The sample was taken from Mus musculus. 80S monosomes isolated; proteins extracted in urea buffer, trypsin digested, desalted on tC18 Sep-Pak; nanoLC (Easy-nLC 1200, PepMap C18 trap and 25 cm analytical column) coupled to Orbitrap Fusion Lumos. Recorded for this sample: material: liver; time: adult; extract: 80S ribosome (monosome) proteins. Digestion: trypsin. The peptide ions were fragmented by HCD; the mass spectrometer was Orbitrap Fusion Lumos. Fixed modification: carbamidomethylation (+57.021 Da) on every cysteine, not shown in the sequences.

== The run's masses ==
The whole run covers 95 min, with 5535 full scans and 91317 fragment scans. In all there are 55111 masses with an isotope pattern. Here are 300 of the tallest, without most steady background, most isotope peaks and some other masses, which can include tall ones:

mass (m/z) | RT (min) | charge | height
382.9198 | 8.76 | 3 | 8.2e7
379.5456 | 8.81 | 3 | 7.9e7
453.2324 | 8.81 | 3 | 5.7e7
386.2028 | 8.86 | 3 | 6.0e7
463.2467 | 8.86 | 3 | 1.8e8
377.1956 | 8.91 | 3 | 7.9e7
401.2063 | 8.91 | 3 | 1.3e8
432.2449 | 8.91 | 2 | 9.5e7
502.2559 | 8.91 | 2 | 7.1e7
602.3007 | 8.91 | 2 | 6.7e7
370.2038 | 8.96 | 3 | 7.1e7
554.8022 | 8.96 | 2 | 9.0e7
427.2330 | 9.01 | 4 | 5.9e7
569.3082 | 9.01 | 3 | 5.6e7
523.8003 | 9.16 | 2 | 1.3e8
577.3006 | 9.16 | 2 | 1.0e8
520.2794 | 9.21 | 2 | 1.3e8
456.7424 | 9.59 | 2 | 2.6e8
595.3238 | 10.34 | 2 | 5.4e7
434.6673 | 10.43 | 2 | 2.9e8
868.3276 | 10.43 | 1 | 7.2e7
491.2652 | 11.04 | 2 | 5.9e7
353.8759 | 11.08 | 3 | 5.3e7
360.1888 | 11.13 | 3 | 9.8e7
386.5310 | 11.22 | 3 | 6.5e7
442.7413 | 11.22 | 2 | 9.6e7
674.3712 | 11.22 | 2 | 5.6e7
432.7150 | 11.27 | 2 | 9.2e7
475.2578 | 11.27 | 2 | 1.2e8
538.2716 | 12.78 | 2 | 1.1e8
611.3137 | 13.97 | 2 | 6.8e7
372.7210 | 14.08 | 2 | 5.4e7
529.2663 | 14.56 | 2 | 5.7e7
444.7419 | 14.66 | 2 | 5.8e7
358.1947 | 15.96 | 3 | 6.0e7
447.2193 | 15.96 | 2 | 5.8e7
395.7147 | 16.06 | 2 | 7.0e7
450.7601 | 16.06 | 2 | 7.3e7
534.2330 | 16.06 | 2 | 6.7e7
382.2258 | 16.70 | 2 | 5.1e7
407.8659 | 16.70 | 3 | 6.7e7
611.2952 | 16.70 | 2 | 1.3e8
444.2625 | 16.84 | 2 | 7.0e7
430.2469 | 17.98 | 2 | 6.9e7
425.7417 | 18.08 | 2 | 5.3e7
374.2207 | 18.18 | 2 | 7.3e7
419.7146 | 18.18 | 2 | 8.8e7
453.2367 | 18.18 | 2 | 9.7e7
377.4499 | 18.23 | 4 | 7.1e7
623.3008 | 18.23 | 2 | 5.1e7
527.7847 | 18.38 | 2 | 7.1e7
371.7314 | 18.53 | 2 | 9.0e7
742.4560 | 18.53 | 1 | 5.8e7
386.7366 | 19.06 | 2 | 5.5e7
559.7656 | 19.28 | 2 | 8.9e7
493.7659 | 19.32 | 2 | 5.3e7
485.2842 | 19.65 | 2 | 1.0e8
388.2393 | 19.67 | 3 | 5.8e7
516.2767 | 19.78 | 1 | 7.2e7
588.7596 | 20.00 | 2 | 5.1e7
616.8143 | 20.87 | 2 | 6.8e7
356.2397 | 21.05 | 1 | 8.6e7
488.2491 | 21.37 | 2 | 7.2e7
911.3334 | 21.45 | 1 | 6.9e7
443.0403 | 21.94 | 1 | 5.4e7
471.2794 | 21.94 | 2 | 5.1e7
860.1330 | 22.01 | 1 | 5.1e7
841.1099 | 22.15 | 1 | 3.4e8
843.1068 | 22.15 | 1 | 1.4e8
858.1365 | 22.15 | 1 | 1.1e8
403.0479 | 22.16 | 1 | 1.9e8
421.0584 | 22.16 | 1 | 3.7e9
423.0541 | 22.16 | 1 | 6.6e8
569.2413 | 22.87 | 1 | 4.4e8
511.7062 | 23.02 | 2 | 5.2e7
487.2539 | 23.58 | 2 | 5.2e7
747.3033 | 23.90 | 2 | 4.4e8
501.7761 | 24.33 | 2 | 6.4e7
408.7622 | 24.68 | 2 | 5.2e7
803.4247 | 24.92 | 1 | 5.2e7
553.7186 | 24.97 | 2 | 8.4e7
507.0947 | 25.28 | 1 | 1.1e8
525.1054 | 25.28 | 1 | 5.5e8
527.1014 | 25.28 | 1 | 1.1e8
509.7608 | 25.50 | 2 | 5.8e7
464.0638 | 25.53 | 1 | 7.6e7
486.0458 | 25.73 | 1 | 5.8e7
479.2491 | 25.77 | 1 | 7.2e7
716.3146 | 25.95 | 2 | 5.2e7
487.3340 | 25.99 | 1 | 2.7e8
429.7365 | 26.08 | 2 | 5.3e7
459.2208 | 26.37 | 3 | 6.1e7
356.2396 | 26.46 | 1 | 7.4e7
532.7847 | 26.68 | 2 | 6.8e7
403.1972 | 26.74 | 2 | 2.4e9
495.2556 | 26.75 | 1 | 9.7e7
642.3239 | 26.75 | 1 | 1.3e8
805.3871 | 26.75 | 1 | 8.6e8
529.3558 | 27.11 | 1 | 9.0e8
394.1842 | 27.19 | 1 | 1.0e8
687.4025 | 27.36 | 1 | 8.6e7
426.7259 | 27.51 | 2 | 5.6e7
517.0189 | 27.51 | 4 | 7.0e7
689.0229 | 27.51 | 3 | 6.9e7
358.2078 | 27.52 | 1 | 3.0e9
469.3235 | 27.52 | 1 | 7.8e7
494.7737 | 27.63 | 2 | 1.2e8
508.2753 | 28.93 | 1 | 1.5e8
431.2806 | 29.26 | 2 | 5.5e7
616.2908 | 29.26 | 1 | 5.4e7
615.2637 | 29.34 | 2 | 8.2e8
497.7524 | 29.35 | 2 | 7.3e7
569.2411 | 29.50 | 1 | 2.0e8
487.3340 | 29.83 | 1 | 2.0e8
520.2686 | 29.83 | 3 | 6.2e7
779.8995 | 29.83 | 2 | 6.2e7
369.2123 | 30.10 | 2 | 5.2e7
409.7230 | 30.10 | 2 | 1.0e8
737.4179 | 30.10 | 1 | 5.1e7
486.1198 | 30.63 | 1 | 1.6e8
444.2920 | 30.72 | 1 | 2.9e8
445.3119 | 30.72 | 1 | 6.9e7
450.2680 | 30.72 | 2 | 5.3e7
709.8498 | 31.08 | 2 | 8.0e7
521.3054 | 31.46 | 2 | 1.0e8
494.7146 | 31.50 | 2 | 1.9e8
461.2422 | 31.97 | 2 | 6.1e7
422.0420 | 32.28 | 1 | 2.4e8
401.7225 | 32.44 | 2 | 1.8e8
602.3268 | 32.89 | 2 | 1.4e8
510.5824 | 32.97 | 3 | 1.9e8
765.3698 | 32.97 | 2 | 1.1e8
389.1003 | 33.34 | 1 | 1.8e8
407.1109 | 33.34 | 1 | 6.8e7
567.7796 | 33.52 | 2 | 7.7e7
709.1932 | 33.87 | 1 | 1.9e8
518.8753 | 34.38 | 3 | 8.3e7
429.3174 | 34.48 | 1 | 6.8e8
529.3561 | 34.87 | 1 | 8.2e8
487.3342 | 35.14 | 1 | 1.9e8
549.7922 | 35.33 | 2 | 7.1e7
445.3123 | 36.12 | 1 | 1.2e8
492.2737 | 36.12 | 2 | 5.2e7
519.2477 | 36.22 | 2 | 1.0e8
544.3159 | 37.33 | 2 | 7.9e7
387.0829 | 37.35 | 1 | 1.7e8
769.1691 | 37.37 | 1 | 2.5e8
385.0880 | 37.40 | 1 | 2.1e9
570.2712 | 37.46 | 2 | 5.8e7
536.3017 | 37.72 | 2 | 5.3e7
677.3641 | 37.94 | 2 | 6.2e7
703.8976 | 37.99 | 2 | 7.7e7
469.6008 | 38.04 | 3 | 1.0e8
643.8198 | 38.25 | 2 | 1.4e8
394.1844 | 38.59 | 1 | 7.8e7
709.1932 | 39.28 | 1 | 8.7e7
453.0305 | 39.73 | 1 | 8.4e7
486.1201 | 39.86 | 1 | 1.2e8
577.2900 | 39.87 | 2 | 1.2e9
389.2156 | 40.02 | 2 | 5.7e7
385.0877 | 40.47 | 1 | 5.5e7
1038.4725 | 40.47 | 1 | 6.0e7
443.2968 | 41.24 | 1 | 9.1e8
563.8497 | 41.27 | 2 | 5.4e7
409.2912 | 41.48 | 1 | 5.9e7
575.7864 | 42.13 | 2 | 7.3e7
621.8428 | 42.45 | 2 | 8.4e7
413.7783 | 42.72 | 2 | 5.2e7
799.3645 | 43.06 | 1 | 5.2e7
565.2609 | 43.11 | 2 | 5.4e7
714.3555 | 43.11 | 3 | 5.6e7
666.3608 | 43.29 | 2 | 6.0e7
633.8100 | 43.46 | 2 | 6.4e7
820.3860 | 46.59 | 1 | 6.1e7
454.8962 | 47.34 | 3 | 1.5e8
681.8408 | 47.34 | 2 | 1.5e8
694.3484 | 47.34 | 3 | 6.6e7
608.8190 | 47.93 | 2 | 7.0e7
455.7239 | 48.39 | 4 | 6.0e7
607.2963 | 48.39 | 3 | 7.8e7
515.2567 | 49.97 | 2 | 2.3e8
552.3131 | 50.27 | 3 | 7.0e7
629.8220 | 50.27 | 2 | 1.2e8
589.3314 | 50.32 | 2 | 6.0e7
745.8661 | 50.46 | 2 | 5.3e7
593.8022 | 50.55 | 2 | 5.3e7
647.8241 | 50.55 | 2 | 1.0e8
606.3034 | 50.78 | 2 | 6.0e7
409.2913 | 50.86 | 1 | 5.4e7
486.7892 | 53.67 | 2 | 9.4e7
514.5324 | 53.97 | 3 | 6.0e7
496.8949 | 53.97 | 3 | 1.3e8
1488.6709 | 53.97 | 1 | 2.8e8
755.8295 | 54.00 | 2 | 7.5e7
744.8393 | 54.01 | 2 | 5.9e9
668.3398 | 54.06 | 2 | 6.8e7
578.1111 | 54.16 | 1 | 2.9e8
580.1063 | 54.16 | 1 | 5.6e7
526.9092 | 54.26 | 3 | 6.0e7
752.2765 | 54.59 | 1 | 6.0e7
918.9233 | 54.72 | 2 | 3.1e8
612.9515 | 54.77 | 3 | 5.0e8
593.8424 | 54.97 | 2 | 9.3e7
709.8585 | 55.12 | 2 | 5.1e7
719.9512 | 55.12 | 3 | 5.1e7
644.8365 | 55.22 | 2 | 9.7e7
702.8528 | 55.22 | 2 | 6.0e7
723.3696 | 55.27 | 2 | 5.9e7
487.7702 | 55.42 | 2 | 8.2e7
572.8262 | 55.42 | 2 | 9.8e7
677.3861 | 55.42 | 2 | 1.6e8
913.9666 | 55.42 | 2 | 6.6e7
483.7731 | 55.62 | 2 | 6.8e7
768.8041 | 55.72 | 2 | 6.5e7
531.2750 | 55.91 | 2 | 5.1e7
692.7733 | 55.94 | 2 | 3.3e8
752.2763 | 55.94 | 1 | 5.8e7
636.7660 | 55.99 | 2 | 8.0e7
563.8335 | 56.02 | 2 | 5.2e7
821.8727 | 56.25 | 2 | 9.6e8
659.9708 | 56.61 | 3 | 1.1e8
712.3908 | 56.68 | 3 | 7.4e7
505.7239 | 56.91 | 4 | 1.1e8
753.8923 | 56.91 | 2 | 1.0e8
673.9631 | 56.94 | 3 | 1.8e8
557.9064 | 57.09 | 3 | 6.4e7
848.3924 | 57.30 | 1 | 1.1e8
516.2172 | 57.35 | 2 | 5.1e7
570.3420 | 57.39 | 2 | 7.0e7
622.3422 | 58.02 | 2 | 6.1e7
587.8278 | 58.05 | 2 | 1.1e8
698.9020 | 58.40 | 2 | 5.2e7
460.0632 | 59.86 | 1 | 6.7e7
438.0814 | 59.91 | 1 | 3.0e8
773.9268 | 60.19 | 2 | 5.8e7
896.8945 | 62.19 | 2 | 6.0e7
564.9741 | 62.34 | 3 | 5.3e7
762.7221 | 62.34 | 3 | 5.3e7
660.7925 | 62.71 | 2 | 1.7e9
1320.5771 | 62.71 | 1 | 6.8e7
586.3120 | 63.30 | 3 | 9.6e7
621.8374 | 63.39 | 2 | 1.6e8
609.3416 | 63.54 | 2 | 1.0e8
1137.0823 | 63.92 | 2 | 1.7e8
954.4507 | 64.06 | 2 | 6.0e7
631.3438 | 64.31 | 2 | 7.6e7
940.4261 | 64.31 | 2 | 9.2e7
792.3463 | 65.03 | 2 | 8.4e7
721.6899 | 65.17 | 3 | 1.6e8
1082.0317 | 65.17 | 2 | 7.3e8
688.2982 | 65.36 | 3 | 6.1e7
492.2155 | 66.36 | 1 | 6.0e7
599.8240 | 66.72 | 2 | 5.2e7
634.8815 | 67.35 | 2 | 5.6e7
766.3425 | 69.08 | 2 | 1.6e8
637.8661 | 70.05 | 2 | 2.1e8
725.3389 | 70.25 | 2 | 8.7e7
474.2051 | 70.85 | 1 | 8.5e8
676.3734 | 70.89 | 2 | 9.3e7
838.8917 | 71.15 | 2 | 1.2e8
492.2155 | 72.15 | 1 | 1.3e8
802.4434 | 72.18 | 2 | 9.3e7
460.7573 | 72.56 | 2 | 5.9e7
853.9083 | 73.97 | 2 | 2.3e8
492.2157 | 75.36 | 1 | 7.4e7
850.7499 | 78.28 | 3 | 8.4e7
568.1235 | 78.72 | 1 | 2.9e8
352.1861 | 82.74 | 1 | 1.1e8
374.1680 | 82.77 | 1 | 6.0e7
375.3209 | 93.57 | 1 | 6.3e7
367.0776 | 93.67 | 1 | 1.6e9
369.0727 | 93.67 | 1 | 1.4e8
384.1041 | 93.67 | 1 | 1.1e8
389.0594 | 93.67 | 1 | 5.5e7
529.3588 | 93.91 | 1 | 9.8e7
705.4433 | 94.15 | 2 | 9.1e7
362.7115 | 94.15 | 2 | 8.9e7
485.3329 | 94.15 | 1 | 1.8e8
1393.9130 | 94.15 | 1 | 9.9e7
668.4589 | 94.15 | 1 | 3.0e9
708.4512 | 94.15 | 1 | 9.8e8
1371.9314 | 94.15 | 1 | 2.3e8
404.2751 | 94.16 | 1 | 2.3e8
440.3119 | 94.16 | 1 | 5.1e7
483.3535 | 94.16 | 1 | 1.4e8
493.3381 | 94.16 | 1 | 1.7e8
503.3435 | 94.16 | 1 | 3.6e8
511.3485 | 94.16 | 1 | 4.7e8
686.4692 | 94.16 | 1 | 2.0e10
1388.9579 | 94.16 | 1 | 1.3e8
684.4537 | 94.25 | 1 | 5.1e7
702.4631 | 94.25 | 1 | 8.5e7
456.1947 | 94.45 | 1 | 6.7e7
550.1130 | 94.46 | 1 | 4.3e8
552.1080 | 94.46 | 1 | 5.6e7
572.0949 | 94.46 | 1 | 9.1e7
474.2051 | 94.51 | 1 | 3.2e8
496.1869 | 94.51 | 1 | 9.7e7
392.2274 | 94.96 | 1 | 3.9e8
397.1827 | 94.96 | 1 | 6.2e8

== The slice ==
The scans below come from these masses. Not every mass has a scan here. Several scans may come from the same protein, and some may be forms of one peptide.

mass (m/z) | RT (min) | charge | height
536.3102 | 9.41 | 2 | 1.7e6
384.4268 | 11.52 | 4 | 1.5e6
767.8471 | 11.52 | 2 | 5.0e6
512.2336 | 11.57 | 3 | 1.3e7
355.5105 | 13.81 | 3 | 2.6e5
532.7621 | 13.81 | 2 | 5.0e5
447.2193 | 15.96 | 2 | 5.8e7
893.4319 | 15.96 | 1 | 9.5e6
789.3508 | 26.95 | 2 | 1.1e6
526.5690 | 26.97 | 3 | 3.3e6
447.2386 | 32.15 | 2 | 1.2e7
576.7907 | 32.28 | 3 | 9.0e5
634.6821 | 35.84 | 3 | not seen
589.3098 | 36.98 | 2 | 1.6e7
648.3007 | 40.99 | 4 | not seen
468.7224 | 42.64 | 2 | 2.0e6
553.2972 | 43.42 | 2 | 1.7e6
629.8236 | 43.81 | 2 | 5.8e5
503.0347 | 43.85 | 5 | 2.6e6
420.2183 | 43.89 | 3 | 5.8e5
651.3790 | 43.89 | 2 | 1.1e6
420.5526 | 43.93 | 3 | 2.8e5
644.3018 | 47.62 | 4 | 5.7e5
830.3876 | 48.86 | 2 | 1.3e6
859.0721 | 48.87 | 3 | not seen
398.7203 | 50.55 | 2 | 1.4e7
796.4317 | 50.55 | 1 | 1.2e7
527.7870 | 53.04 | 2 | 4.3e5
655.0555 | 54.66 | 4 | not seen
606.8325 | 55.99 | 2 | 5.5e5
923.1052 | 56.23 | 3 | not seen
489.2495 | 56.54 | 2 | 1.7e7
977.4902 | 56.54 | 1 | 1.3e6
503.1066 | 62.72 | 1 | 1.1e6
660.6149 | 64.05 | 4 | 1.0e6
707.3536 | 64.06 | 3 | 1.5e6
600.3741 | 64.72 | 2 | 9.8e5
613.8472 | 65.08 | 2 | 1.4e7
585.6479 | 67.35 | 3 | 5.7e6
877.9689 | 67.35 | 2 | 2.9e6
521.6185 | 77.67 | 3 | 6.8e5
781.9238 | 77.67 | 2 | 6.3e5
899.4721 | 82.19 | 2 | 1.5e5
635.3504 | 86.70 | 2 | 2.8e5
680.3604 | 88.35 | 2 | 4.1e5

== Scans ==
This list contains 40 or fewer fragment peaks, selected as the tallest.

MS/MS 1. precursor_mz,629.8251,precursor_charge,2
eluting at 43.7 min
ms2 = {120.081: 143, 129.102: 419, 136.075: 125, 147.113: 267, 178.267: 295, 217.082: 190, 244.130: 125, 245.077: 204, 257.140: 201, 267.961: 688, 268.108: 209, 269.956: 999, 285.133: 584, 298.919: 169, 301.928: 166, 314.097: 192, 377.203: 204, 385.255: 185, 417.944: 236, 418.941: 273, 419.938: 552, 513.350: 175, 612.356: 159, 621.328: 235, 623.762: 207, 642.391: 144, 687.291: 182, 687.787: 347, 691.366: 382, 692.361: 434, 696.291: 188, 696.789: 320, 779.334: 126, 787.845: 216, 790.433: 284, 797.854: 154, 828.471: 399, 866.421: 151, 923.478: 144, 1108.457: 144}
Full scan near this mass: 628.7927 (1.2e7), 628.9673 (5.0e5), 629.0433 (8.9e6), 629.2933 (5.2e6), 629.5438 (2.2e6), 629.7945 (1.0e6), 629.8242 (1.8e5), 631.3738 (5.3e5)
Marked peaks:
mz,ion
217.082,a2
245.077,b2
314.097,b3-18
385.255,y3
513.350,y4
642.391,y5
828.471,y6
Top candidate: DESVWEKPLR
Probability correct: 90%
Protein: Cytochrome P450 2D9 (Cyp2d9, P11714)

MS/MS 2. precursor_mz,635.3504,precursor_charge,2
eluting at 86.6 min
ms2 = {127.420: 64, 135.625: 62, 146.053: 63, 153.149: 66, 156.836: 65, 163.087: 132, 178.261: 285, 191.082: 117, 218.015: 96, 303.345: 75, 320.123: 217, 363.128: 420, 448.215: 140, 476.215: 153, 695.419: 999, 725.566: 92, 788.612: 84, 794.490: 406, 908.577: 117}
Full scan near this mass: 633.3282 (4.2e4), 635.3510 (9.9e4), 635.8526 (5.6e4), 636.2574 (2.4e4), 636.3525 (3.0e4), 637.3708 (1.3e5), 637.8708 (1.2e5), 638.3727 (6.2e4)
Marked peaks:
mz,ion
163.087,a1
191.082,b1
363.128,b3
476.215,b4
695.419,y6
794.490,y7
Top candidate: [+43.0058]-FGDIVPVNLPR
Probability correct: 40%
Protein: Cytochrome P450 2D9 (Cyp2d9, P11714), if the peptide is right

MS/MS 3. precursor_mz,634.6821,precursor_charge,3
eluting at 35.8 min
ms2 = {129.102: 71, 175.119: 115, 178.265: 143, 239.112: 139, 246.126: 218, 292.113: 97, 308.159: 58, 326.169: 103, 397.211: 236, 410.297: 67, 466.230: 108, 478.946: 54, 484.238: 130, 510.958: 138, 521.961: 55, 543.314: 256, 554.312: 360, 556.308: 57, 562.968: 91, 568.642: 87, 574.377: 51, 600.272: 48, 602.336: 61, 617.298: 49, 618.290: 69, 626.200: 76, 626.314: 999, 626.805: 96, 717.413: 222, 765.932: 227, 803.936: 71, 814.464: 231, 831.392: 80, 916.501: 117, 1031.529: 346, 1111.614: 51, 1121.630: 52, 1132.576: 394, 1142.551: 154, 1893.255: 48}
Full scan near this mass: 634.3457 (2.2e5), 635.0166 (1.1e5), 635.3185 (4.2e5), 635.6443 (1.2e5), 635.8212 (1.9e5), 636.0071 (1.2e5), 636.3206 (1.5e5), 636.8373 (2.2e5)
Marked peaks:
mz,ion
175.119,y1
246.126,a2
510.958,y14^3
543.314,y15^3
556.308,y10^2
717.413,y13^2
765.932,y14^2
814.464,y15^2
1111.614,y10
Top candidate: CLPPPPKPPKEESGLVR with an M+1 precursor
Probability correct: 90%
Protein: Large ribosomal subunit protein uL10m (Mrpl10, Q3TBW2)

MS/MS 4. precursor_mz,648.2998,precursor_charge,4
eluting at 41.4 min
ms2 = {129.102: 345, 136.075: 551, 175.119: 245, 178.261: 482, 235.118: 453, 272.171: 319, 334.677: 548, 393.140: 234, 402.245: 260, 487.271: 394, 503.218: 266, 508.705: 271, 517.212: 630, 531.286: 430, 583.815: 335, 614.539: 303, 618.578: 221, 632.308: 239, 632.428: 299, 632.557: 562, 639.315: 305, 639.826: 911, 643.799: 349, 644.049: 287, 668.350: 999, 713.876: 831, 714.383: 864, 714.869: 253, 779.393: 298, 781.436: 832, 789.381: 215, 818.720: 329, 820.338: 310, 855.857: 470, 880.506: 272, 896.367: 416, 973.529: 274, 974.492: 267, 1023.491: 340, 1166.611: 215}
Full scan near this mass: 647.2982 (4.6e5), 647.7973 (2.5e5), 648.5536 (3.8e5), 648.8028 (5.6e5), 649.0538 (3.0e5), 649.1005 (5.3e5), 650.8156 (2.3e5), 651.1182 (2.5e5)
Marked peaks:
mz,ion
136.075,imm(Y)
175.119,y1
235.118,b2
334.677,y5^2
402.245,y3
508.705,b9-17^2
517.212,b9^2
531.286,y4
583.815,y10^2
632.308,precursor-64^4
632.557,precursor-64^4+i
643.799,precursor-18^4
644.049,precursor-17^4
668.350,y5
713.876,y12^2
714.383,y12^2+i
779.393,y13^2
781.436,y6
820.338,b14^2
855.857,b15^2
880.506,y7
896.367,b8
1166.611,y10
Top candidate: HPEM[+15.9949]ADQAHMPYTNAVIHEVQR
Probability correct: 99%
Protein: Cytochrome P450 2D9 (Cyp2d9, P11714)

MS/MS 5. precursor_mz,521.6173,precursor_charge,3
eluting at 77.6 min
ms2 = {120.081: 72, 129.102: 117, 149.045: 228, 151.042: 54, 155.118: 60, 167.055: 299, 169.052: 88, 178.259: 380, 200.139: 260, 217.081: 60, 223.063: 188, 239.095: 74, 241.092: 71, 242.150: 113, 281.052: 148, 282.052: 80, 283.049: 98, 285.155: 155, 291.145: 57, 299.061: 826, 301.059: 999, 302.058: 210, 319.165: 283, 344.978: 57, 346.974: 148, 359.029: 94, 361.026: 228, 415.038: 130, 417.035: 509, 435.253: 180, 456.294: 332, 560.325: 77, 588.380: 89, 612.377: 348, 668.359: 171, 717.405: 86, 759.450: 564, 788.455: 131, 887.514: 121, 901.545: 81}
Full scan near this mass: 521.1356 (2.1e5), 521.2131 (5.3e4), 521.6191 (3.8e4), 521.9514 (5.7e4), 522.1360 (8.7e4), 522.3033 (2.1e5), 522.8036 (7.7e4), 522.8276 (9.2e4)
Marked peaks:
mz,ion
120.081,imm(F)
129.102,y1-18
200.139,a2
560.325,y10^2
588.380,y5
668.359,y12^2
717.405,y6
788.455,y7
901.545,y8
Top candidate: NLTDAFLAEIEKAK
Probability correct: 90%
Protein: Cytochrome P450 2D9 (Cyp2d9, P11714) (or a close relative)

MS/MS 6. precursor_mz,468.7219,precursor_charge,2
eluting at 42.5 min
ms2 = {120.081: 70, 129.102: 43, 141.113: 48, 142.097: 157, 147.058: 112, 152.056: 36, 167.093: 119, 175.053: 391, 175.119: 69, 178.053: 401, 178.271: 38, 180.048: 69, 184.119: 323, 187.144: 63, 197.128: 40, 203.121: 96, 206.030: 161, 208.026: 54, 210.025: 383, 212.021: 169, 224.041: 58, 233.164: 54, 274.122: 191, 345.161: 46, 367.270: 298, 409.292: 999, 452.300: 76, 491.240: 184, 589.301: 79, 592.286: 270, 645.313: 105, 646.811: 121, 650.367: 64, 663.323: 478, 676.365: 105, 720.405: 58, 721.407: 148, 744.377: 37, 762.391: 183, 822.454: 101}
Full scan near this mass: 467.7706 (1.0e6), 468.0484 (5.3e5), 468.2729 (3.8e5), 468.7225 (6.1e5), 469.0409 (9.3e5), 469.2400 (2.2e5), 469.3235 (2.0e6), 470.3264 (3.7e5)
Marked peaks:
mz,ion
147.058,a1
175.053,b1
175.119,y1
274.122,b2
345.161,b3
491.240,y4
592.286,y5
645.313,y6-18
663.323,y6
744.377,y7-18
762.391,y7
Top candidate: [+43.0058]-MVATGVCR
Probability correct: 90%
Protein: Alcohol dehydrogenase 1 (Adh1, P00329)

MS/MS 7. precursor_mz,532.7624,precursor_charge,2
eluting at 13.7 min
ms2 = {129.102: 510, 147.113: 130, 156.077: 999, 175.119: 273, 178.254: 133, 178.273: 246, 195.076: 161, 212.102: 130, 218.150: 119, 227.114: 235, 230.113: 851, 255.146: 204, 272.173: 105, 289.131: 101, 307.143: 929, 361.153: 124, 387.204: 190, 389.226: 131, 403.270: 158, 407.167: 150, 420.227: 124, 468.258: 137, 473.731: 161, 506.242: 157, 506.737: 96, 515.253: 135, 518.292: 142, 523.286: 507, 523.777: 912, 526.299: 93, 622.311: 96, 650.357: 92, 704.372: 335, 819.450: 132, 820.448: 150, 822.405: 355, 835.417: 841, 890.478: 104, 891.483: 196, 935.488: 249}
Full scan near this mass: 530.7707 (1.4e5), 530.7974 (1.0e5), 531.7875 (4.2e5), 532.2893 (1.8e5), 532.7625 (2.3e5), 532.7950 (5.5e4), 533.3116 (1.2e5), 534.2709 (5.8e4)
Marked peaks:
mz,ion
129.102,y1-18
147.113,y1
212.102,b2-18
230.113,b2
361.153,b3
403.270,y3
518.292,y4
704.372,y5
835.417,y6
Top candidate: TQMWDKQK
Probability correct: 99%
Protein: Transmembrane emp24 domain-containing protein 4 (Tmed4, Q8R1V4)

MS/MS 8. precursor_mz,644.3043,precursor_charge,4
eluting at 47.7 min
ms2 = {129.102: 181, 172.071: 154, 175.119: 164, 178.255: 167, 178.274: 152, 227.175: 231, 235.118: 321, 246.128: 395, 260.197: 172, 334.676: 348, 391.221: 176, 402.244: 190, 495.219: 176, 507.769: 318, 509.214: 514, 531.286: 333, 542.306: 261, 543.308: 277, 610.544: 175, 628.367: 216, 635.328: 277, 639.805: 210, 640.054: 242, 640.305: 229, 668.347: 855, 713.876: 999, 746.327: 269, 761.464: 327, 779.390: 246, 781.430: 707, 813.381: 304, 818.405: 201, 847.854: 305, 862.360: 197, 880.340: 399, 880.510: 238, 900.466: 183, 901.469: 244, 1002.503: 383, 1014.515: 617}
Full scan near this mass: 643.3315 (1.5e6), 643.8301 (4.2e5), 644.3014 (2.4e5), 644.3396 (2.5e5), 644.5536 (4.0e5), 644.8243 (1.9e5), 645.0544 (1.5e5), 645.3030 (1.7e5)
Relative to scan 4, this peptide measures about 15.98 Da lighter. Shared peaks include that scan's y1, y3, y4, y5, y5^2, y6, y12^2 and y13^2. Shifted by that mass, divided by the ion's charge: scan 4's b9^2 to 509.214, b15^2 to 847.854.
Marked peaks:
mz,ion
175.119,y1
235.118,b2
334.676,y5^2
391.221,y6^2
402.244,y3
509.214,b9^2
531.286,y4
639.805,precursor-18^4
640.054,precursor-17^4
640.305,precursor-17^4+i
668.347,y5
713.876,y12^2
779.390,y13^2
781.430,y6
847.854,b15^2
862.360,b8-18
Top candidate: HPEMADQAHMPYTNAVIHEVQR
Probability correct: 90%
Protein: Cytochrome P450 2D9 (Cyp2d9, P11714)

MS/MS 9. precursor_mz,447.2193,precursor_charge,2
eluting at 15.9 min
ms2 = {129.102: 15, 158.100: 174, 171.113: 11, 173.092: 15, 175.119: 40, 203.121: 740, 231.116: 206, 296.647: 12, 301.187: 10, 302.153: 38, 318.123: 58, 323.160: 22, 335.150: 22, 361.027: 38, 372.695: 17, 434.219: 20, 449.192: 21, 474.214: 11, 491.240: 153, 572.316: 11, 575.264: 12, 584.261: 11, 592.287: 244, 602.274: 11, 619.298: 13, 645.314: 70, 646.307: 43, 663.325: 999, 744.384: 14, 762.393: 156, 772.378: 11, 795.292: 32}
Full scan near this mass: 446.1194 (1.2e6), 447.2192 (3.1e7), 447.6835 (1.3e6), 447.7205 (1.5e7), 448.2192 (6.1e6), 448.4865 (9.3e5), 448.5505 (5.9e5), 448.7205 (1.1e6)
Relative to scan 6, this peptide measures about 43.01 Da lighter. The peaks in common include scan 6's y1, y4, y5, y6 and y7. Shifted by that mass: scan 6's b2 to 231.116, b3 to 302.153.
Marked peaks:
mz,ion
171.113,VA internal
173.092,AT internal
175.119,y1
203.121,a2
231.116,b2
296.647,y5^2
302.153,b3
318.123,y2-17
323.160,y6-18^2
335.150,y2
372.695,y7-18^2
434.219,y3
474.214,y4-17
491.240,y4
575.264,y5-17
592.287,y5
645.314,y6-18
663.325,y6
744.384,y7-18
762.393,y7
Top candidate: MVATGVCR
Probability correct: 99%
Protein: Alcohol dehydrogenase 1 (Adh1, P00329)

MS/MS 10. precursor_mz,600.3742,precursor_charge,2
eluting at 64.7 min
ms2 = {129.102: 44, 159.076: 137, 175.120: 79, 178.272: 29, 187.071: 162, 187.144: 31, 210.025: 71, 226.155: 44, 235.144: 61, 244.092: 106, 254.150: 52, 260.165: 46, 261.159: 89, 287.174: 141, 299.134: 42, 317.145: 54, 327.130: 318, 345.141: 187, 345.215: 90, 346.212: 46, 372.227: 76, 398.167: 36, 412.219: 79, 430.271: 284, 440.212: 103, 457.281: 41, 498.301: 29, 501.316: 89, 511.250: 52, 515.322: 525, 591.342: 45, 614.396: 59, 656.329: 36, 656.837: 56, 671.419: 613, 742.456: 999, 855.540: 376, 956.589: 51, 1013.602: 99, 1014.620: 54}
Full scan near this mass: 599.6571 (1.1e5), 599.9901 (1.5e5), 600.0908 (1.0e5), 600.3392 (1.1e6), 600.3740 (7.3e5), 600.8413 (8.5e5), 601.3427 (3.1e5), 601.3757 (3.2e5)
Marked peaks:
mz,ion
175.120,y1
498.301,b5-17
515.322,b5
614.396,b6
742.456,b7
Top candidate: KSTVVVQALVR
Probability correct: 40%
Protein: Abnormal spindle-like microcephaly-associated protein homolog (Aspm, Q8CJ27), if the peptide is right

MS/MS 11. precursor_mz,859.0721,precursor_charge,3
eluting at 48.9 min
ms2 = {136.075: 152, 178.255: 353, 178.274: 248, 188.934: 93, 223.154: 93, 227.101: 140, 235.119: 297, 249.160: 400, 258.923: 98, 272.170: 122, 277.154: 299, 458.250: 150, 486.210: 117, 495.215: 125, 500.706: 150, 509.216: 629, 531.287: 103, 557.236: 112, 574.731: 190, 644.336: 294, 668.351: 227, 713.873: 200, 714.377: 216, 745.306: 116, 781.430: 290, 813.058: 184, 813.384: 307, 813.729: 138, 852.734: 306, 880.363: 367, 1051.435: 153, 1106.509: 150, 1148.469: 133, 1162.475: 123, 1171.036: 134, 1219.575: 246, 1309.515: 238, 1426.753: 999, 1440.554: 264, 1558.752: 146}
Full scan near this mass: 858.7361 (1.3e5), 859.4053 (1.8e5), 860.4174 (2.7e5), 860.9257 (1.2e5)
Marked peaks:
mz,ion
136.075,imm(Y)
227.101,PE internal
235.119,b2
500.706,b9-17^2
509.216,b9^2
531.287,y4
574.731,b10^2
668.351,y5
713.873,y12^2
714.377,y12^2+i
781.430,y6
813.058,y21^3
852.734,precursor-18^3
880.363,b8
1148.469,b10
1426.753,y12
Top candidate: HPEMADQAHMPYTNAVIHEVQR with an M+1 precursor
Probability correct: 90%
Protein: Cytochrome P450 2D9 (Cyp2d9, P11714)

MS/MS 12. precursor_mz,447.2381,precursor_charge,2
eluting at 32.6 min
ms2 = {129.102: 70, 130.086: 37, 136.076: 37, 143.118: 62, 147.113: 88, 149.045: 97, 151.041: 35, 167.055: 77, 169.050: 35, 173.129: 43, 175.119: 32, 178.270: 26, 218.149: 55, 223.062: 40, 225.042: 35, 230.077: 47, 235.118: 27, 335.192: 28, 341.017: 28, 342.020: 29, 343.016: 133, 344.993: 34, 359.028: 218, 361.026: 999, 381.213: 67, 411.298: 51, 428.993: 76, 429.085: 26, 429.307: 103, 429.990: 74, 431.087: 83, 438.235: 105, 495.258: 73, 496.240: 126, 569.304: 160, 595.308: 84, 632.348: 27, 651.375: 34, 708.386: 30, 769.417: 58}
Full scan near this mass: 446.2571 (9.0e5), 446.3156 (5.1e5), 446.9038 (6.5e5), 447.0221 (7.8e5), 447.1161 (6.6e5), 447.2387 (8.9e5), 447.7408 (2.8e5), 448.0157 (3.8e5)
Marked peaks:
mz,ion
129.102,y1-18
130.086,y1-17
136.076,imm(Y)
147.113,y1
218.149,y2
381.213,y3
438.235,precursor-18^2
495.258,b5-18
496.240,y4
595.308,y5
708.386,y6
Top candidate: QGLVDYAK
Probability correct: 99%
Protein: Large ribosomal subunit protein uL10m (Mrpl10, Q3TBW2)

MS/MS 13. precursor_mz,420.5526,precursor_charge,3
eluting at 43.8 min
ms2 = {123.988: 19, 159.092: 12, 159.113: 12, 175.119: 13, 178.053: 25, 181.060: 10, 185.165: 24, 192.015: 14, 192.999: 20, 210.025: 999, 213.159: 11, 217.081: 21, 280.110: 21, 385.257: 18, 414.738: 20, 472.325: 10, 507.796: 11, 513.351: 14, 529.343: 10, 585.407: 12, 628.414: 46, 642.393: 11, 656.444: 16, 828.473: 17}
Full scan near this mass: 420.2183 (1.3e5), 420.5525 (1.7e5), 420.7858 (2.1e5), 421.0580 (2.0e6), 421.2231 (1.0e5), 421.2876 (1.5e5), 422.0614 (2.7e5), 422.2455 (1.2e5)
Marked peaks:
mz,ion
159.092,imm(W)
175.119,y1
217.081,a2
385.257,y3
414.738,y6^2
513.351,y4
642.393,y5
828.473,y6
Top candidate: DESVWEKPLR with an M+1 precursor
Probability correct: 90%
Protein: Cytochrome P450 2D9 (Cyp2d9, P11714)

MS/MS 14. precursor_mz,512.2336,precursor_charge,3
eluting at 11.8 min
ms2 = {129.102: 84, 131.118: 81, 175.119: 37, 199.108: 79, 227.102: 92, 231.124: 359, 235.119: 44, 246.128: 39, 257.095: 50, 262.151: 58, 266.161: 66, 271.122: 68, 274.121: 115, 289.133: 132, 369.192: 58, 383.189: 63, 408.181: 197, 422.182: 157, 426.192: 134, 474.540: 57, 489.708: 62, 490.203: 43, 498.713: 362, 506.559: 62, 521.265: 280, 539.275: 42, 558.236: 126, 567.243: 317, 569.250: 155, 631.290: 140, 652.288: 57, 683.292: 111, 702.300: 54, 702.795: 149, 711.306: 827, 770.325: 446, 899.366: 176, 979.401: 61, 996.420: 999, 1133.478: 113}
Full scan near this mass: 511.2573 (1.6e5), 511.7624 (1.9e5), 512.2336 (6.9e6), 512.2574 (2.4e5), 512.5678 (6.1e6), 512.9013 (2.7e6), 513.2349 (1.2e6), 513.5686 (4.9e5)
Marked peaks:
mz,ion
175.119,y1
199.108,PE-28 internal
227.102,PE internal
235.119,HP internal
246.128,a2
262.151,y2
266.161,KH internal
274.121,b2
289.133,CK internal
383.189,b6^2
422.182,y3
426.192,CKH internal
474.540,y11^3
489.708,y8-18^2
490.203,y8-17^2
498.713,y8^2
506.559,precursor-17^3
521.265,b4-18
539.275,b4
558.236,y9-18^2
567.243,y9^2
569.250,y4
631.290,y10^2
683.292,y5
702.300,y11-18^2
702.795,y11-17^2
711.306,y11^2
770.325,y6
899.366,y7
979.401,y8-17
996.420,y8
1133.478,y9
Top candidate: ICKHPESNFCSR
Probability correct: 99%
Protein: Alcohol dehydrogenase 1 (Adh1, P00329)

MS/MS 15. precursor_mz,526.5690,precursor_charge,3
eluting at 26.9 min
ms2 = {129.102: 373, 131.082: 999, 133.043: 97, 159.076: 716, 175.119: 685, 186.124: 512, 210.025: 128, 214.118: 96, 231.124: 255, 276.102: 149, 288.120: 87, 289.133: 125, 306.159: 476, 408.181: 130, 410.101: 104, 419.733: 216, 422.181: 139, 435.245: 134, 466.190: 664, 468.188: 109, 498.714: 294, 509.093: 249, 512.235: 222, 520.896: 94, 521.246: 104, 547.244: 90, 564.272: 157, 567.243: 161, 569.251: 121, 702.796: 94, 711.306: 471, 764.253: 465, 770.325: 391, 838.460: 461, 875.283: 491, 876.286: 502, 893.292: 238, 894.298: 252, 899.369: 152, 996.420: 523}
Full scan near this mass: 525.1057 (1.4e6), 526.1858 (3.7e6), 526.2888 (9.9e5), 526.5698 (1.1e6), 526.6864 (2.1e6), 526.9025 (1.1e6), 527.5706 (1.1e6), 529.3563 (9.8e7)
Relative to scan 14, this peptide measures about 43.01 Da heavier. Shared peaks include that scan's y3, y4, y6, y7, y8, y8^2, y9^2 and y11^2.
Marked peaks:
mz,ion
129.102,a1
133.043,imm(C(cam))
175.119,y1
289.133,a2
422.181,y3
498.714,y8^2
520.896,precursor-17^3
564.272,b4-18
567.243,y9^2
569.251,y4
702.796,y11-17^2
711.306,y11^2
770.325,y6
899.369,y7
996.420,y8
Top candidate: [+43.0058]-ICKHPESNFCSR
Probability correct: 85%
Protein: Alcohol dehydrogenase 1 (Adh1, P00329)

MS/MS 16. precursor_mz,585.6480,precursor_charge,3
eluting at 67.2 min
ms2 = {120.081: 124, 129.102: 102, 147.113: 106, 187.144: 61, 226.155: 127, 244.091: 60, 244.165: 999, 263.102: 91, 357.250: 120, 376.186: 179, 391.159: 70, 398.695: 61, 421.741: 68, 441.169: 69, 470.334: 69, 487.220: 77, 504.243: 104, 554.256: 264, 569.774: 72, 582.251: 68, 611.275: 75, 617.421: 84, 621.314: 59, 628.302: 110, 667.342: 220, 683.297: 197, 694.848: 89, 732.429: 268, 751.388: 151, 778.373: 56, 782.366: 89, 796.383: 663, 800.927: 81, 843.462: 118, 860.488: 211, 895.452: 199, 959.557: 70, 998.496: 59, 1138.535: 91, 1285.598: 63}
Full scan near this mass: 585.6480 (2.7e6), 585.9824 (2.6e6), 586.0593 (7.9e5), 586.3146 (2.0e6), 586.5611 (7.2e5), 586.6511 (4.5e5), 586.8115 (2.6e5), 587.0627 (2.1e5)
Marked peaks:
mz,ion
120.081,imm(F)
129.102,y1-18
147.113,y1
187.144,a2
226.155,y2-18
244.091,QD internal
244.165,y2
263.102,DF internal
357.250,y3
376.186,DFL internal
391.159,QDF internal
398.695,b7^2
421.741,y7-18^2
441.169,TSHD internal
470.334,y4
504.243,QDFL internal
554.256,b5
569.774,b10^2
667.342,b6
732.429,y6
778.373,b7-18
796.383,b7
843.462,y7-17
860.488,y7
895.452,b8
959.557,y8
1138.535,b10
1285.598,b11
Top candidate: ITSHDIEVQDFLIPK
Probability correct: 99%
Protein: Cytochrome P450 2D9 (Cyp2d9, P11714)

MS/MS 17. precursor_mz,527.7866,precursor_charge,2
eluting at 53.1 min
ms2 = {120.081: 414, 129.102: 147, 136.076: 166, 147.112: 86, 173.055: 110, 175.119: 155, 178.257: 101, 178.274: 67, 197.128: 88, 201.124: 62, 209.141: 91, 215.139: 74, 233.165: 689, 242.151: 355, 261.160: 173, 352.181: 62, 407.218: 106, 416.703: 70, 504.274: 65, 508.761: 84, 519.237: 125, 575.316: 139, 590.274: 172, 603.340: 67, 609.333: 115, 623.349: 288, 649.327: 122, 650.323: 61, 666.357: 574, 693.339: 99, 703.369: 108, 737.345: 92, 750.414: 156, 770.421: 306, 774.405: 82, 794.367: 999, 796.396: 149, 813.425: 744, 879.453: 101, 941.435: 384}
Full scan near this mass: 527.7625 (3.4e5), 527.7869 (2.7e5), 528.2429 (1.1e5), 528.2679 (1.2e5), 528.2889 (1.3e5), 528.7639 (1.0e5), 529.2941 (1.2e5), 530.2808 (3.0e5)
Marked peaks:
mz,ion
120.081,imm(F)
129.102,y1-18
147.112,y1
242.151,b3
407.218,y7^2
609.333,y5
649.327,y6-17
650.323,b7
666.357,y6
796.396,y7-17
813.425,y7
Top candidate: GAIFGGFK[+43.0058]SK
Probability correct: 85%
Protein: Alcohol dehydrogenase 1 (Adh1, P00329)

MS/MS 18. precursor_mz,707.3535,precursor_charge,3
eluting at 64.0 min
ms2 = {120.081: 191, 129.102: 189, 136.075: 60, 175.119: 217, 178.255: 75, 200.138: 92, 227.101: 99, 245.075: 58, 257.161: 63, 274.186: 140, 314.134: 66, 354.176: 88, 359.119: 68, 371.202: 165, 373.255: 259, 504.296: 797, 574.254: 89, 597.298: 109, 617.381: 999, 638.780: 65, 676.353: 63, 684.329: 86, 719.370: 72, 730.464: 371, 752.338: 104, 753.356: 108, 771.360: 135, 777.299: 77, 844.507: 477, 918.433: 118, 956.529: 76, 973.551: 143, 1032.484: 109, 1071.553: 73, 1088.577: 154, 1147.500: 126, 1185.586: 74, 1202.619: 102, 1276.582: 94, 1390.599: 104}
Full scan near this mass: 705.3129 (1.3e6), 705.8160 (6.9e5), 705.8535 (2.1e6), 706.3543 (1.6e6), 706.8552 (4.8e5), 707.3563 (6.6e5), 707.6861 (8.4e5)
Marked peaks:
mz,ion
120.081,b3-18^2
175.119,y1
200.138,b2
227.101,PE internal
245.075,DE internal
257.161,b3
274.186,y2
314.134,PES internal
354.176,b4-17
359.119,NDE internal
371.202,b4
373.255,y3
504.296,y4
574.254,b11^2
597.298,b6
617.381,y5
638.780,b12^2
684.329,b7
730.464,y6
752.338,b14^2
753.356,b8-18
771.360,b8
844.507,y7
918.433,b9
956.529,y8-17
973.551,y8
1071.553,y9-17
1088.577,y9
1147.500,b11
1185.586,y10-17
1202.619,y10
Top candidate: AKGNPESSFNDENLLMVVR
Probability correct: 98%
Protein: Cytochrome P450 2D9 (Cyp2d9, P11714)

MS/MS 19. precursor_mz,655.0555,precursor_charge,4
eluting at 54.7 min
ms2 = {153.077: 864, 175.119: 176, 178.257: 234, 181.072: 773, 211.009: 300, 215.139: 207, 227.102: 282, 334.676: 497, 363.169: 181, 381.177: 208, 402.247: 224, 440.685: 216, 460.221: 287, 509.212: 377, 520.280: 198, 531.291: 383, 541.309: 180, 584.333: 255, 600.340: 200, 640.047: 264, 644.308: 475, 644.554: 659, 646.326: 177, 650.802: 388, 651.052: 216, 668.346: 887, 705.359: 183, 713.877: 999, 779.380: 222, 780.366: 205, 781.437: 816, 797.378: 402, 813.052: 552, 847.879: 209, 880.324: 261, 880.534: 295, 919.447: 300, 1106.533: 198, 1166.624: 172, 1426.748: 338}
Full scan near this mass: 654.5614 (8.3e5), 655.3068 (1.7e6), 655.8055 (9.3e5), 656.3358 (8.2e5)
Marked peaks:
mz,ion
153.077,a1
175.119,y1
181.072,b1
227.102,PE internal
334.676,y5^2
402.247,y3
531.291,y4
650.802,precursor-17^4
651.052,precursor-17^4+i
668.346,y5
705.359,y12-17^2
713.877,y12^2
781.437,y6
813.052,y21^3
1166.624,y10
1426.748,y12
Top candidate: [+43.0058]-HPEMADQAHMPYTNAVIHEVQR
Probability correct: 30%
Protein: Cytochrome P450 2D9 (Cyp2d9, P11714), if the peptide is right

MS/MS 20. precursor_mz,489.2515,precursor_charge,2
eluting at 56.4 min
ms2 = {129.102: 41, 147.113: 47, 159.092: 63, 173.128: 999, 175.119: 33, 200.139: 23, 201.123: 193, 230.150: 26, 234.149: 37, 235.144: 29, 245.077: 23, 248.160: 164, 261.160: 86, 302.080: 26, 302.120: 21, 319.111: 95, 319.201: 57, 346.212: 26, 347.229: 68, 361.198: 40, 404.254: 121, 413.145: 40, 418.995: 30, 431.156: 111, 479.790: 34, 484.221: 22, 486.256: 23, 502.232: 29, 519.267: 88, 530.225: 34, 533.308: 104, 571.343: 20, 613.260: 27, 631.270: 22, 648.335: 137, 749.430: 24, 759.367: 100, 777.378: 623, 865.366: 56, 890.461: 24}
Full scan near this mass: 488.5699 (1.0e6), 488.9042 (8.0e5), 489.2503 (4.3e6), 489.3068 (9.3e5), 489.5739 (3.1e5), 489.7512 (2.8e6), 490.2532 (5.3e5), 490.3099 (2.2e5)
Marked peaks:
mz,ion
129.102,y1-18
147.113,y1
159.092,imm(W)
173.128,a2
201.123,b2
230.150,y2-18
245.077,ED internal
248.160,y2
347.229,y3
413.145,EDW-18 internal
431.156,EDW internal
502.232,DWVT internal
530.225,EDWV internal
533.308,y4
613.260,b5-18
631.270,b5
648.335,y5
759.367,y6-18
777.378,y6
890.461,y7
Top candidate: SLEDWVTK
Probability correct: 99%
Protein: Cytochrome P450 2D9 (Cyp2d9, P11714) (or a close relative)

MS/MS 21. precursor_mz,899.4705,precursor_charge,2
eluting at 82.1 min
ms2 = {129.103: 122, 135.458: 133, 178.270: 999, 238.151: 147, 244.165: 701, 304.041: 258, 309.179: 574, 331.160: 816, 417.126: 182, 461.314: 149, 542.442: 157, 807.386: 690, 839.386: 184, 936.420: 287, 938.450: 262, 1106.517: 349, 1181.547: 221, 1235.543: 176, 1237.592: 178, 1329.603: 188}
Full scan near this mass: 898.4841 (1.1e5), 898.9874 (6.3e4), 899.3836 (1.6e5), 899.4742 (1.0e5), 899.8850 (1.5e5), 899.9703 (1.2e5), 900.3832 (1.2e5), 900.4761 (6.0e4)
Marked peaks: none made
Top candidate: none found

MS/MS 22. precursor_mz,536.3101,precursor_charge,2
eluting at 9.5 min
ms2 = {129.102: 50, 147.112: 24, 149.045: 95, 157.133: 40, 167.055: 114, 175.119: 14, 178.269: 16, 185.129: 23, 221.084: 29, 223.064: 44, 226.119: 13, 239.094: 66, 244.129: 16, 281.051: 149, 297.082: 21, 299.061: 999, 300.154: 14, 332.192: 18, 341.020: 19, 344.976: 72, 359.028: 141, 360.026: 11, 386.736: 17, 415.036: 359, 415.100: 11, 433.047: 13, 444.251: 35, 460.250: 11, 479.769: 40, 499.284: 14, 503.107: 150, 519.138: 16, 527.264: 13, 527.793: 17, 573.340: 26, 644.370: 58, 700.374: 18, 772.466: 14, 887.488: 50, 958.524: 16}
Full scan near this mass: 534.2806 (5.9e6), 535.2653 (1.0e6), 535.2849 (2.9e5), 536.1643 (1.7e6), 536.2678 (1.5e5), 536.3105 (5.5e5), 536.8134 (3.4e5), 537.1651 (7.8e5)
Marked peaks:
mz,ion
129.102,y1-18
147.112,y1
157.133,a2
185.129,b2
300.154,b3
332.192,y3
386.736,y7^2
444.251,y8^2
460.250,y4
479.769,y9^2
499.284,b5
527.793,precursor-17^2
573.340,y5
644.370,y6
772.466,y7
887.488,y8
958.524,y9
Top candidate: LADKALQGQK
Probability correct: 90%
Protein: Cytochrome P450 2D9 (Cyp2d9, P11714)

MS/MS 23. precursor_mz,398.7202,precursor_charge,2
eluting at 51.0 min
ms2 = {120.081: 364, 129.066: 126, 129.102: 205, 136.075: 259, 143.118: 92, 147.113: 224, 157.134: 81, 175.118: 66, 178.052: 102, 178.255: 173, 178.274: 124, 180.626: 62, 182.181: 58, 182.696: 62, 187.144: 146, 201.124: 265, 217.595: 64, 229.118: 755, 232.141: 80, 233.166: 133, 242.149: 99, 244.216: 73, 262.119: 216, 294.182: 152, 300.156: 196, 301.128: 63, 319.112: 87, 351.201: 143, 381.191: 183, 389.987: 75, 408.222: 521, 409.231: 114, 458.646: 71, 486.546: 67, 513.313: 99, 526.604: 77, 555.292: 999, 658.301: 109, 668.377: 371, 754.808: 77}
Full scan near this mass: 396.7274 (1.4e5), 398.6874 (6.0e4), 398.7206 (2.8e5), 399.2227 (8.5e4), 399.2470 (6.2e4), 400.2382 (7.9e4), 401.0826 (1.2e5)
Against scan 17, this peptide measures about 258.13 Da lighter. The peaks in common include that scan's b3 and y1. Moved by the same mass: scan 17's y5 to 351.201 (y3 here), y6 to 408.222 (y4 here), y7 to 555.292 (y5 here).
Marked peaks:
mz,ion
120.081,imm(F)
129.066,b2
129.102,y1-18
147.113,y1
242.149,b3
262.119,FGG internal
294.182,y2
351.201,y3
408.222,y4
555.292,y5
668.377,y6
Top candidate: GAIFGGFK
Probability correct: 99%
Protein: Alcohol dehydrogenase 1 (Adh1, P00329)

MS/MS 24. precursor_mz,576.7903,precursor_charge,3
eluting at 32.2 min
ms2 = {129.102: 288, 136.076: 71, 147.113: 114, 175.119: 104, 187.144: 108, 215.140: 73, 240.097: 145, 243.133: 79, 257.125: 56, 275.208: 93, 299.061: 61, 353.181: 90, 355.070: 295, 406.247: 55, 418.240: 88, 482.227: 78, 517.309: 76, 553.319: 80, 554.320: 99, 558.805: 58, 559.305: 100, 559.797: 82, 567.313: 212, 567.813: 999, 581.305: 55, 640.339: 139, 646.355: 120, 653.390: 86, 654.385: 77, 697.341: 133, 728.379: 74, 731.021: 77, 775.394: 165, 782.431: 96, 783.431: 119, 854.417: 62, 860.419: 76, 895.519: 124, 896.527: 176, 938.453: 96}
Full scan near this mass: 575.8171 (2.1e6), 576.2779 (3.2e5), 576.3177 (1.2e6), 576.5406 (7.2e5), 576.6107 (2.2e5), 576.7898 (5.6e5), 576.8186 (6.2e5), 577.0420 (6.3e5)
Marked peaks: none made
Top candidate: no peptide assigned

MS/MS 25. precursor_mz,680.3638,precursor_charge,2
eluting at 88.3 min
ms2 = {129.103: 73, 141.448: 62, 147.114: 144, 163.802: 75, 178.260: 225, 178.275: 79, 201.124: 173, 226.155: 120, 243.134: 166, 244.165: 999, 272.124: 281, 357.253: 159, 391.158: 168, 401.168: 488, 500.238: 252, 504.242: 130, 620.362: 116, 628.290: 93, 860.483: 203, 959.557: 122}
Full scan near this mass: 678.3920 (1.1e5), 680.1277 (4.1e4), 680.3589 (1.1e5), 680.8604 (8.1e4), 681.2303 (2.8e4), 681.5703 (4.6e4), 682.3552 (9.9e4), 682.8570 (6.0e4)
Against scan 16, this peptide measures about 395.21 Da lighter. The peaks in common include scan 16's y1, y2, y3, y7 and y8. Moved by the same mass: scan 16's b7 to 401.168 (b3 here), b8 to 500.238 (b4 here).
Marked peaks:
mz,ion
129.103,y1-18
147.114,y1
226.155,y2-18
243.134,IE internal
244.165,y2
272.124,b2
357.253,y3
401.168,b3
500.238,b4
504.242,QDFL internal
628.290,b5
860.483,y7
959.557,y8
Top candidate: [+43.0058]-DIEVQDFLIPK
Probability correct: 90%
Protein: Cytochrome P450 2D9 (Cyp2d9, P11714) (or a close relative)

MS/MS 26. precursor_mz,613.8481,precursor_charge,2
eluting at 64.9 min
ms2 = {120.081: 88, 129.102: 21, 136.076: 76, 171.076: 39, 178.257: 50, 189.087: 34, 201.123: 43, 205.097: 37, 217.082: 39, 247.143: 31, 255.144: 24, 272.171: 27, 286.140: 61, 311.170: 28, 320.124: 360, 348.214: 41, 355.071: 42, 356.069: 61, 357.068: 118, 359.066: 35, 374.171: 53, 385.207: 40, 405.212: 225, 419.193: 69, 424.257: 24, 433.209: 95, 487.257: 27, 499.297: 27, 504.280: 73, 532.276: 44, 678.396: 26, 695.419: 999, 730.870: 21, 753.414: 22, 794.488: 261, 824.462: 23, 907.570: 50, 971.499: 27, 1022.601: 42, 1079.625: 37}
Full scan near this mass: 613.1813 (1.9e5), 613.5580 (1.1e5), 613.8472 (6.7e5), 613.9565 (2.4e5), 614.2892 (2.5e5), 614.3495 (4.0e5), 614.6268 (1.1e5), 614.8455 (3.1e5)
Marked peaks:
mz,ion
120.081,imm(F)
205.097,b2
255.144,y2-17
272.171,y2
286.140,GDI internal
311.170,PVN internal
320.124,b3
348.214,y6^2
385.207,GDIV internal
405.212,a4
424.257,PVNL internal
433.209,b4
499.297,y4
504.280,a5
532.276,b5
678.396,y6-17
695.419,y6
794.488,y7
907.570,y8
1022.601,y9
1079.625,y10
Top candidate: FGDIVPVNLPR
Probability correct: 99%
Protein: Cytochrome P450 2D9 (Cyp2d9, P11714)

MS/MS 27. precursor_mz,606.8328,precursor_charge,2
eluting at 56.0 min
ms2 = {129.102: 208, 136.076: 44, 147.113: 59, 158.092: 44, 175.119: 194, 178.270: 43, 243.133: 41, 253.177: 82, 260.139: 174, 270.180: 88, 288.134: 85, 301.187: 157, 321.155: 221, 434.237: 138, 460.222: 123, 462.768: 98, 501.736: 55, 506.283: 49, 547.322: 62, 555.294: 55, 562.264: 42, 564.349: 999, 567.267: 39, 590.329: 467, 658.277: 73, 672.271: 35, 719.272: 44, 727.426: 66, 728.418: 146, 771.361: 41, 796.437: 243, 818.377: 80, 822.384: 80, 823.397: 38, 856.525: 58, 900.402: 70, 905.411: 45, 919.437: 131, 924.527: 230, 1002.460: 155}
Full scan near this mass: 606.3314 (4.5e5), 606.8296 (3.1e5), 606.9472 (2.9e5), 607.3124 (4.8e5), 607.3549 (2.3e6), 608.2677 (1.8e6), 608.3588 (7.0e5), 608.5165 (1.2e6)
Marked peaks:
mz,ion
129.102,y1-18
147.113,y1
260.139,a2
288.134,b2
462.768,y9^2
555.294,y5
796.437,y8
924.527,y9
Top candidate: TWKGAIFGGFK with an M+1 precursor
Probability correct: 80%
Protein: Alcohol dehydrogenase 1 (Adh1, P00329), if the peptide is right

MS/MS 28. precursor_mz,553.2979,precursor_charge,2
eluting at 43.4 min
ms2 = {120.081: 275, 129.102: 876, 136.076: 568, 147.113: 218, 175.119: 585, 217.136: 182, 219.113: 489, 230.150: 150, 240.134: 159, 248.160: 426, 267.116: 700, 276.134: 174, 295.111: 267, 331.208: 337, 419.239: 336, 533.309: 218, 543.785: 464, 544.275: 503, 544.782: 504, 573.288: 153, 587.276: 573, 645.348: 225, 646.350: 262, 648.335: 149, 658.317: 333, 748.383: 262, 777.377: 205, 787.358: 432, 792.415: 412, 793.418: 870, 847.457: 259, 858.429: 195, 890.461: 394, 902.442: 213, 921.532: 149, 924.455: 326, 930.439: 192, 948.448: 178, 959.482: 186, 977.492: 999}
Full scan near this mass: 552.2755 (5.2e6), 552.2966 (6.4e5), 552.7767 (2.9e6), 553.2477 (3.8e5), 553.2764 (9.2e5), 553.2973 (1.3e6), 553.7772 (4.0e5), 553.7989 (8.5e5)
Relative to scan 20, the neutral mass is about 128.09 Da heavier. Shared peaks include scan 20's y1, y2, y4, y5, y6 and y7.
Marked peaks:
mz,ion
129.102,y1-18
147.113,y1
230.150,y2-18
248.160,y2
533.309,y4
544.782,precursor-17^2
573.288,b5
648.335,y5
777.377,y6
858.429,b7
890.461,y7
959.482,b8
977.492,y8
Top candidate: KSLEDWVTK
Probability correct: 99%
Protein: Cytochrome P450 2D9 (Cyp2d9, P11714) (or a close relative)

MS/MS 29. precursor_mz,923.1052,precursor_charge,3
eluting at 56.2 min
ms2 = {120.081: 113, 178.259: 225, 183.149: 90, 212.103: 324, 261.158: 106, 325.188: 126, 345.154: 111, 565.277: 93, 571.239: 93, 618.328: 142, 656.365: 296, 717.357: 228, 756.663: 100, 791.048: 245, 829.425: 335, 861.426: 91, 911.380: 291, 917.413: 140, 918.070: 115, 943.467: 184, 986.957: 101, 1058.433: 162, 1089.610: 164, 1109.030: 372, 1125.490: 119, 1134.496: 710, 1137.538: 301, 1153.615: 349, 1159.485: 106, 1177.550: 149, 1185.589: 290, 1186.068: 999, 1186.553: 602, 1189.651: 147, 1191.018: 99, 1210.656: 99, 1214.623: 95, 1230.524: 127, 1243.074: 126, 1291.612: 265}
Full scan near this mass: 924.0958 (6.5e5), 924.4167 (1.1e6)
Marked peaks:
mz,ion
120.081,imm(F)
261.158,y2
325.188,PIN internal
565.277,b5
571.239,b10-18^2
618.328,y5
829.425,y7
911.380,b8
917.413,precursor-17^3
943.467,y8
1058.433,b9
1089.610,y10-64
1153.615,y10
1159.485,b10
1230.524,b11
Top candidate: EANHLCDAFTAQAGQPINPNPM[+15.9949]LNK
Probability correct: 90%
Protein: Cytochrome P450 2D9 (Cyp2d9, P11714)

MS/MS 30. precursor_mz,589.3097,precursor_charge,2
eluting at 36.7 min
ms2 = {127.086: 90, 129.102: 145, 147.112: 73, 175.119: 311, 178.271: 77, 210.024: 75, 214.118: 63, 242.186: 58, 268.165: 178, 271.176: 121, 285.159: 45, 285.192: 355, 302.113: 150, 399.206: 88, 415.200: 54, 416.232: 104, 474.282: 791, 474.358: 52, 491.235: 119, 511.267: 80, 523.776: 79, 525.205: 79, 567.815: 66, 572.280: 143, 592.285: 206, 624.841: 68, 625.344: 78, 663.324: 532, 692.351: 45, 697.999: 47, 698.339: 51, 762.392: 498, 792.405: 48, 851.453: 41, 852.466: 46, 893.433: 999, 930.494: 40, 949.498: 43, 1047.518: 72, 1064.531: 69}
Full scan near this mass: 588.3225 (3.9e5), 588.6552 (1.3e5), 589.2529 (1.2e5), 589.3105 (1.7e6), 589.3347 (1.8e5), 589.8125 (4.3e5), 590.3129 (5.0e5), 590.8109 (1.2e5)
Against scan 6, the neutral mass is about 241.18 Da heavier. Recurring here: that scan's y1, y4, y5, y6 and y7. Moved by the same mass: scan 6's b1 to 416.232 (b3 here).
Marked peaks:
mz,ion
129.102,a1
175.119,y1
268.165,b2-17
285.159,b5-17^2
285.192,b2
399.206,b3-17
416.232,b3
491.235,y4
511.267,y9^2
592.285,y5
663.324,y6
762.392,y7
893.433,y8
Top candidate: [+43.0058]-IKMVATGVCR
Probability correct: 55%
Competing matches: IK[+43.0058]MVATGVCR 35%
The peaks do not settle the modification site.
Protein: Alcohol dehydrogenase 1 (Adh1, P00329)

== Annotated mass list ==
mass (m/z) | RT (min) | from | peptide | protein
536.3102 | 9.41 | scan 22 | LADKALQGQK | Cyp2d9
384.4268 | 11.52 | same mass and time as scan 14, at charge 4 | ICKHPESNFCSR | Adh1
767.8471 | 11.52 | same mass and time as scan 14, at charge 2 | ICKHPESNFCSR | Adh1
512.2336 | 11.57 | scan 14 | ICKHPESNFCSR | Adh1
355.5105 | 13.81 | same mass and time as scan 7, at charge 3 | TQMWDKQK | Tmed4
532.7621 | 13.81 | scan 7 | TQMWDKQK | Tmed4
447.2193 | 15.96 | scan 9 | MVATGVCR | Adh1
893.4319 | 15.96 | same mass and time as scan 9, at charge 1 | MVATGVCR | Adh1
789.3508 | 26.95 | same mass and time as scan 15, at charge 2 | [+43.0058]-ICKHPESNFCSR | Adh1
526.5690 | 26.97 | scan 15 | [+43.0058]-ICKHPESNFCSR | Adh1
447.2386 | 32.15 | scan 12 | QGLVDYAK | Mrpl10
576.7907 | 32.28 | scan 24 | not assigned | -
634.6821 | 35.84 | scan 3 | CLPPPPKPPKEESGLVR with an M+1 precursor | Mrpl10
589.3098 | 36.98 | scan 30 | [+43.0058]-IKMVATGVCR (site uncertain) | Adh1
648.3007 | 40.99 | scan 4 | HPEM[+15.9949]ADQAHMPYTNAVIHEVQR | Cyp2d9
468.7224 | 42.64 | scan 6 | [+43.0058]-MVATGVCR | Adh1
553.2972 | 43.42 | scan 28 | KSLEDWVTK | Cyp2d9 (or a close relative)
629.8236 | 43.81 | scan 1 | DESVWEKPLR | Cyp2d9
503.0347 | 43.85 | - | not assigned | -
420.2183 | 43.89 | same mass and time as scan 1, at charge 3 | DESVWEKPLR | Cyp2d9
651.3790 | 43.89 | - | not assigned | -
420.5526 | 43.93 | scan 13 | DESVWEKPLR with an M+1 precursor | Cyp2d9
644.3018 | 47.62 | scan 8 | HPEMADQAHMPYTNAVIHEVQR | Cyp2d9
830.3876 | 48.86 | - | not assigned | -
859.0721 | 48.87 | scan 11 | HPEMADQAHMPYTNAVIHEVQR with an M+1 precursor | Cyp2d9
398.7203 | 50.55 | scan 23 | GAIFGGFK | Adh1
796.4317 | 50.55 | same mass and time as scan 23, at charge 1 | GAIFGGFK | Adh1
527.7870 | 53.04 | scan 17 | GAIFGGFK[+43.0058]SK | Adh1
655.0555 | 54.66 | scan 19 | [+43.0058]-HPEMADQAHMPYTNAVIHEVQR (only a guess) | Cyp2d9, if the peptide is right
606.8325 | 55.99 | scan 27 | TWKGAIFGGFK with an M+1 precursor (uncertain) | Adh1, if the peptide is right
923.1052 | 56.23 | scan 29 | EANHLCDAFTAQAGQPINPNPM[+15.9949]LNK | Cyp2d9
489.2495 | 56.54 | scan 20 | SLEDWVTK | Cyp2d9 (or a close relative)
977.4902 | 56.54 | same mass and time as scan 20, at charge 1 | SLEDWVTK | Cyp2d9 (or a close relative)
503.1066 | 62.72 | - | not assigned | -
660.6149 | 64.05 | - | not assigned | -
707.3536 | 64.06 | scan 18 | AKGNPESSFNDENLLMVVR | Cyp2d9
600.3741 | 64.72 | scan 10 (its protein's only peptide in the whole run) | KSTVVVQALVR (only a guess) | Aspm, if the peptide is right (rests on one peptide)
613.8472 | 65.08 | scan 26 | FGDIVPVNLPR | Cyp2d9
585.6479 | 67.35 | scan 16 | ITSHDIEVQDFLIPK | Cyp2d9
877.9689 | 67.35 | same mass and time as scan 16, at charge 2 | ITSHDIEVQDFLIPK | Cyp2d9
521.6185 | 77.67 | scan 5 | NLTDAFLAEIEKAK | Cyp2d9 (or a close relative)
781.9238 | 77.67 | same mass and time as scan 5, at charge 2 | NLTDAFLAEIEKAK | Cyp2d9 (or a close relative)
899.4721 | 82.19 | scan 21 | not assigned | -
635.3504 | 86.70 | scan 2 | [+43.0058]-FGDIVPVNLPR (only a guess) | Cyp2d9, if the peptide is right
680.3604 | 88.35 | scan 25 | [+43.0058]-DIEVQDFLIPK | Cyp2d9 (or a close relative)

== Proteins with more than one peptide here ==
- Scans 1, 4, 5, 8, 11, 13, 16, 18, 20, 22, 25, 26, 28 and 29: 11 peptides of Cytochrome P450 2D9 (Cyp2d9, P11714). These scans cover residues 150-183, 239-248, 273-303, 347-394 and 408-417 of its 504 residues. 4 of the peptides could also come from a close relative. Scans 2 and 19 may belong here too.
- Scans 3 and 12: 2 peptides of Large ribosomal subunit protein uL10m (Mrpl10, Q3TBW2). These scans cover residues 64-80 and 189-196 of its 262 residues.
- Scans 6, 9, 14, 15, 17, 23 and 30: 5 peptides of Alcohol dehydrogenase 1 (Adh1, P00329). These scans cover residues 39-48, 103-114 and 317-326 of its 375 residues. Scan 27 may belong here too.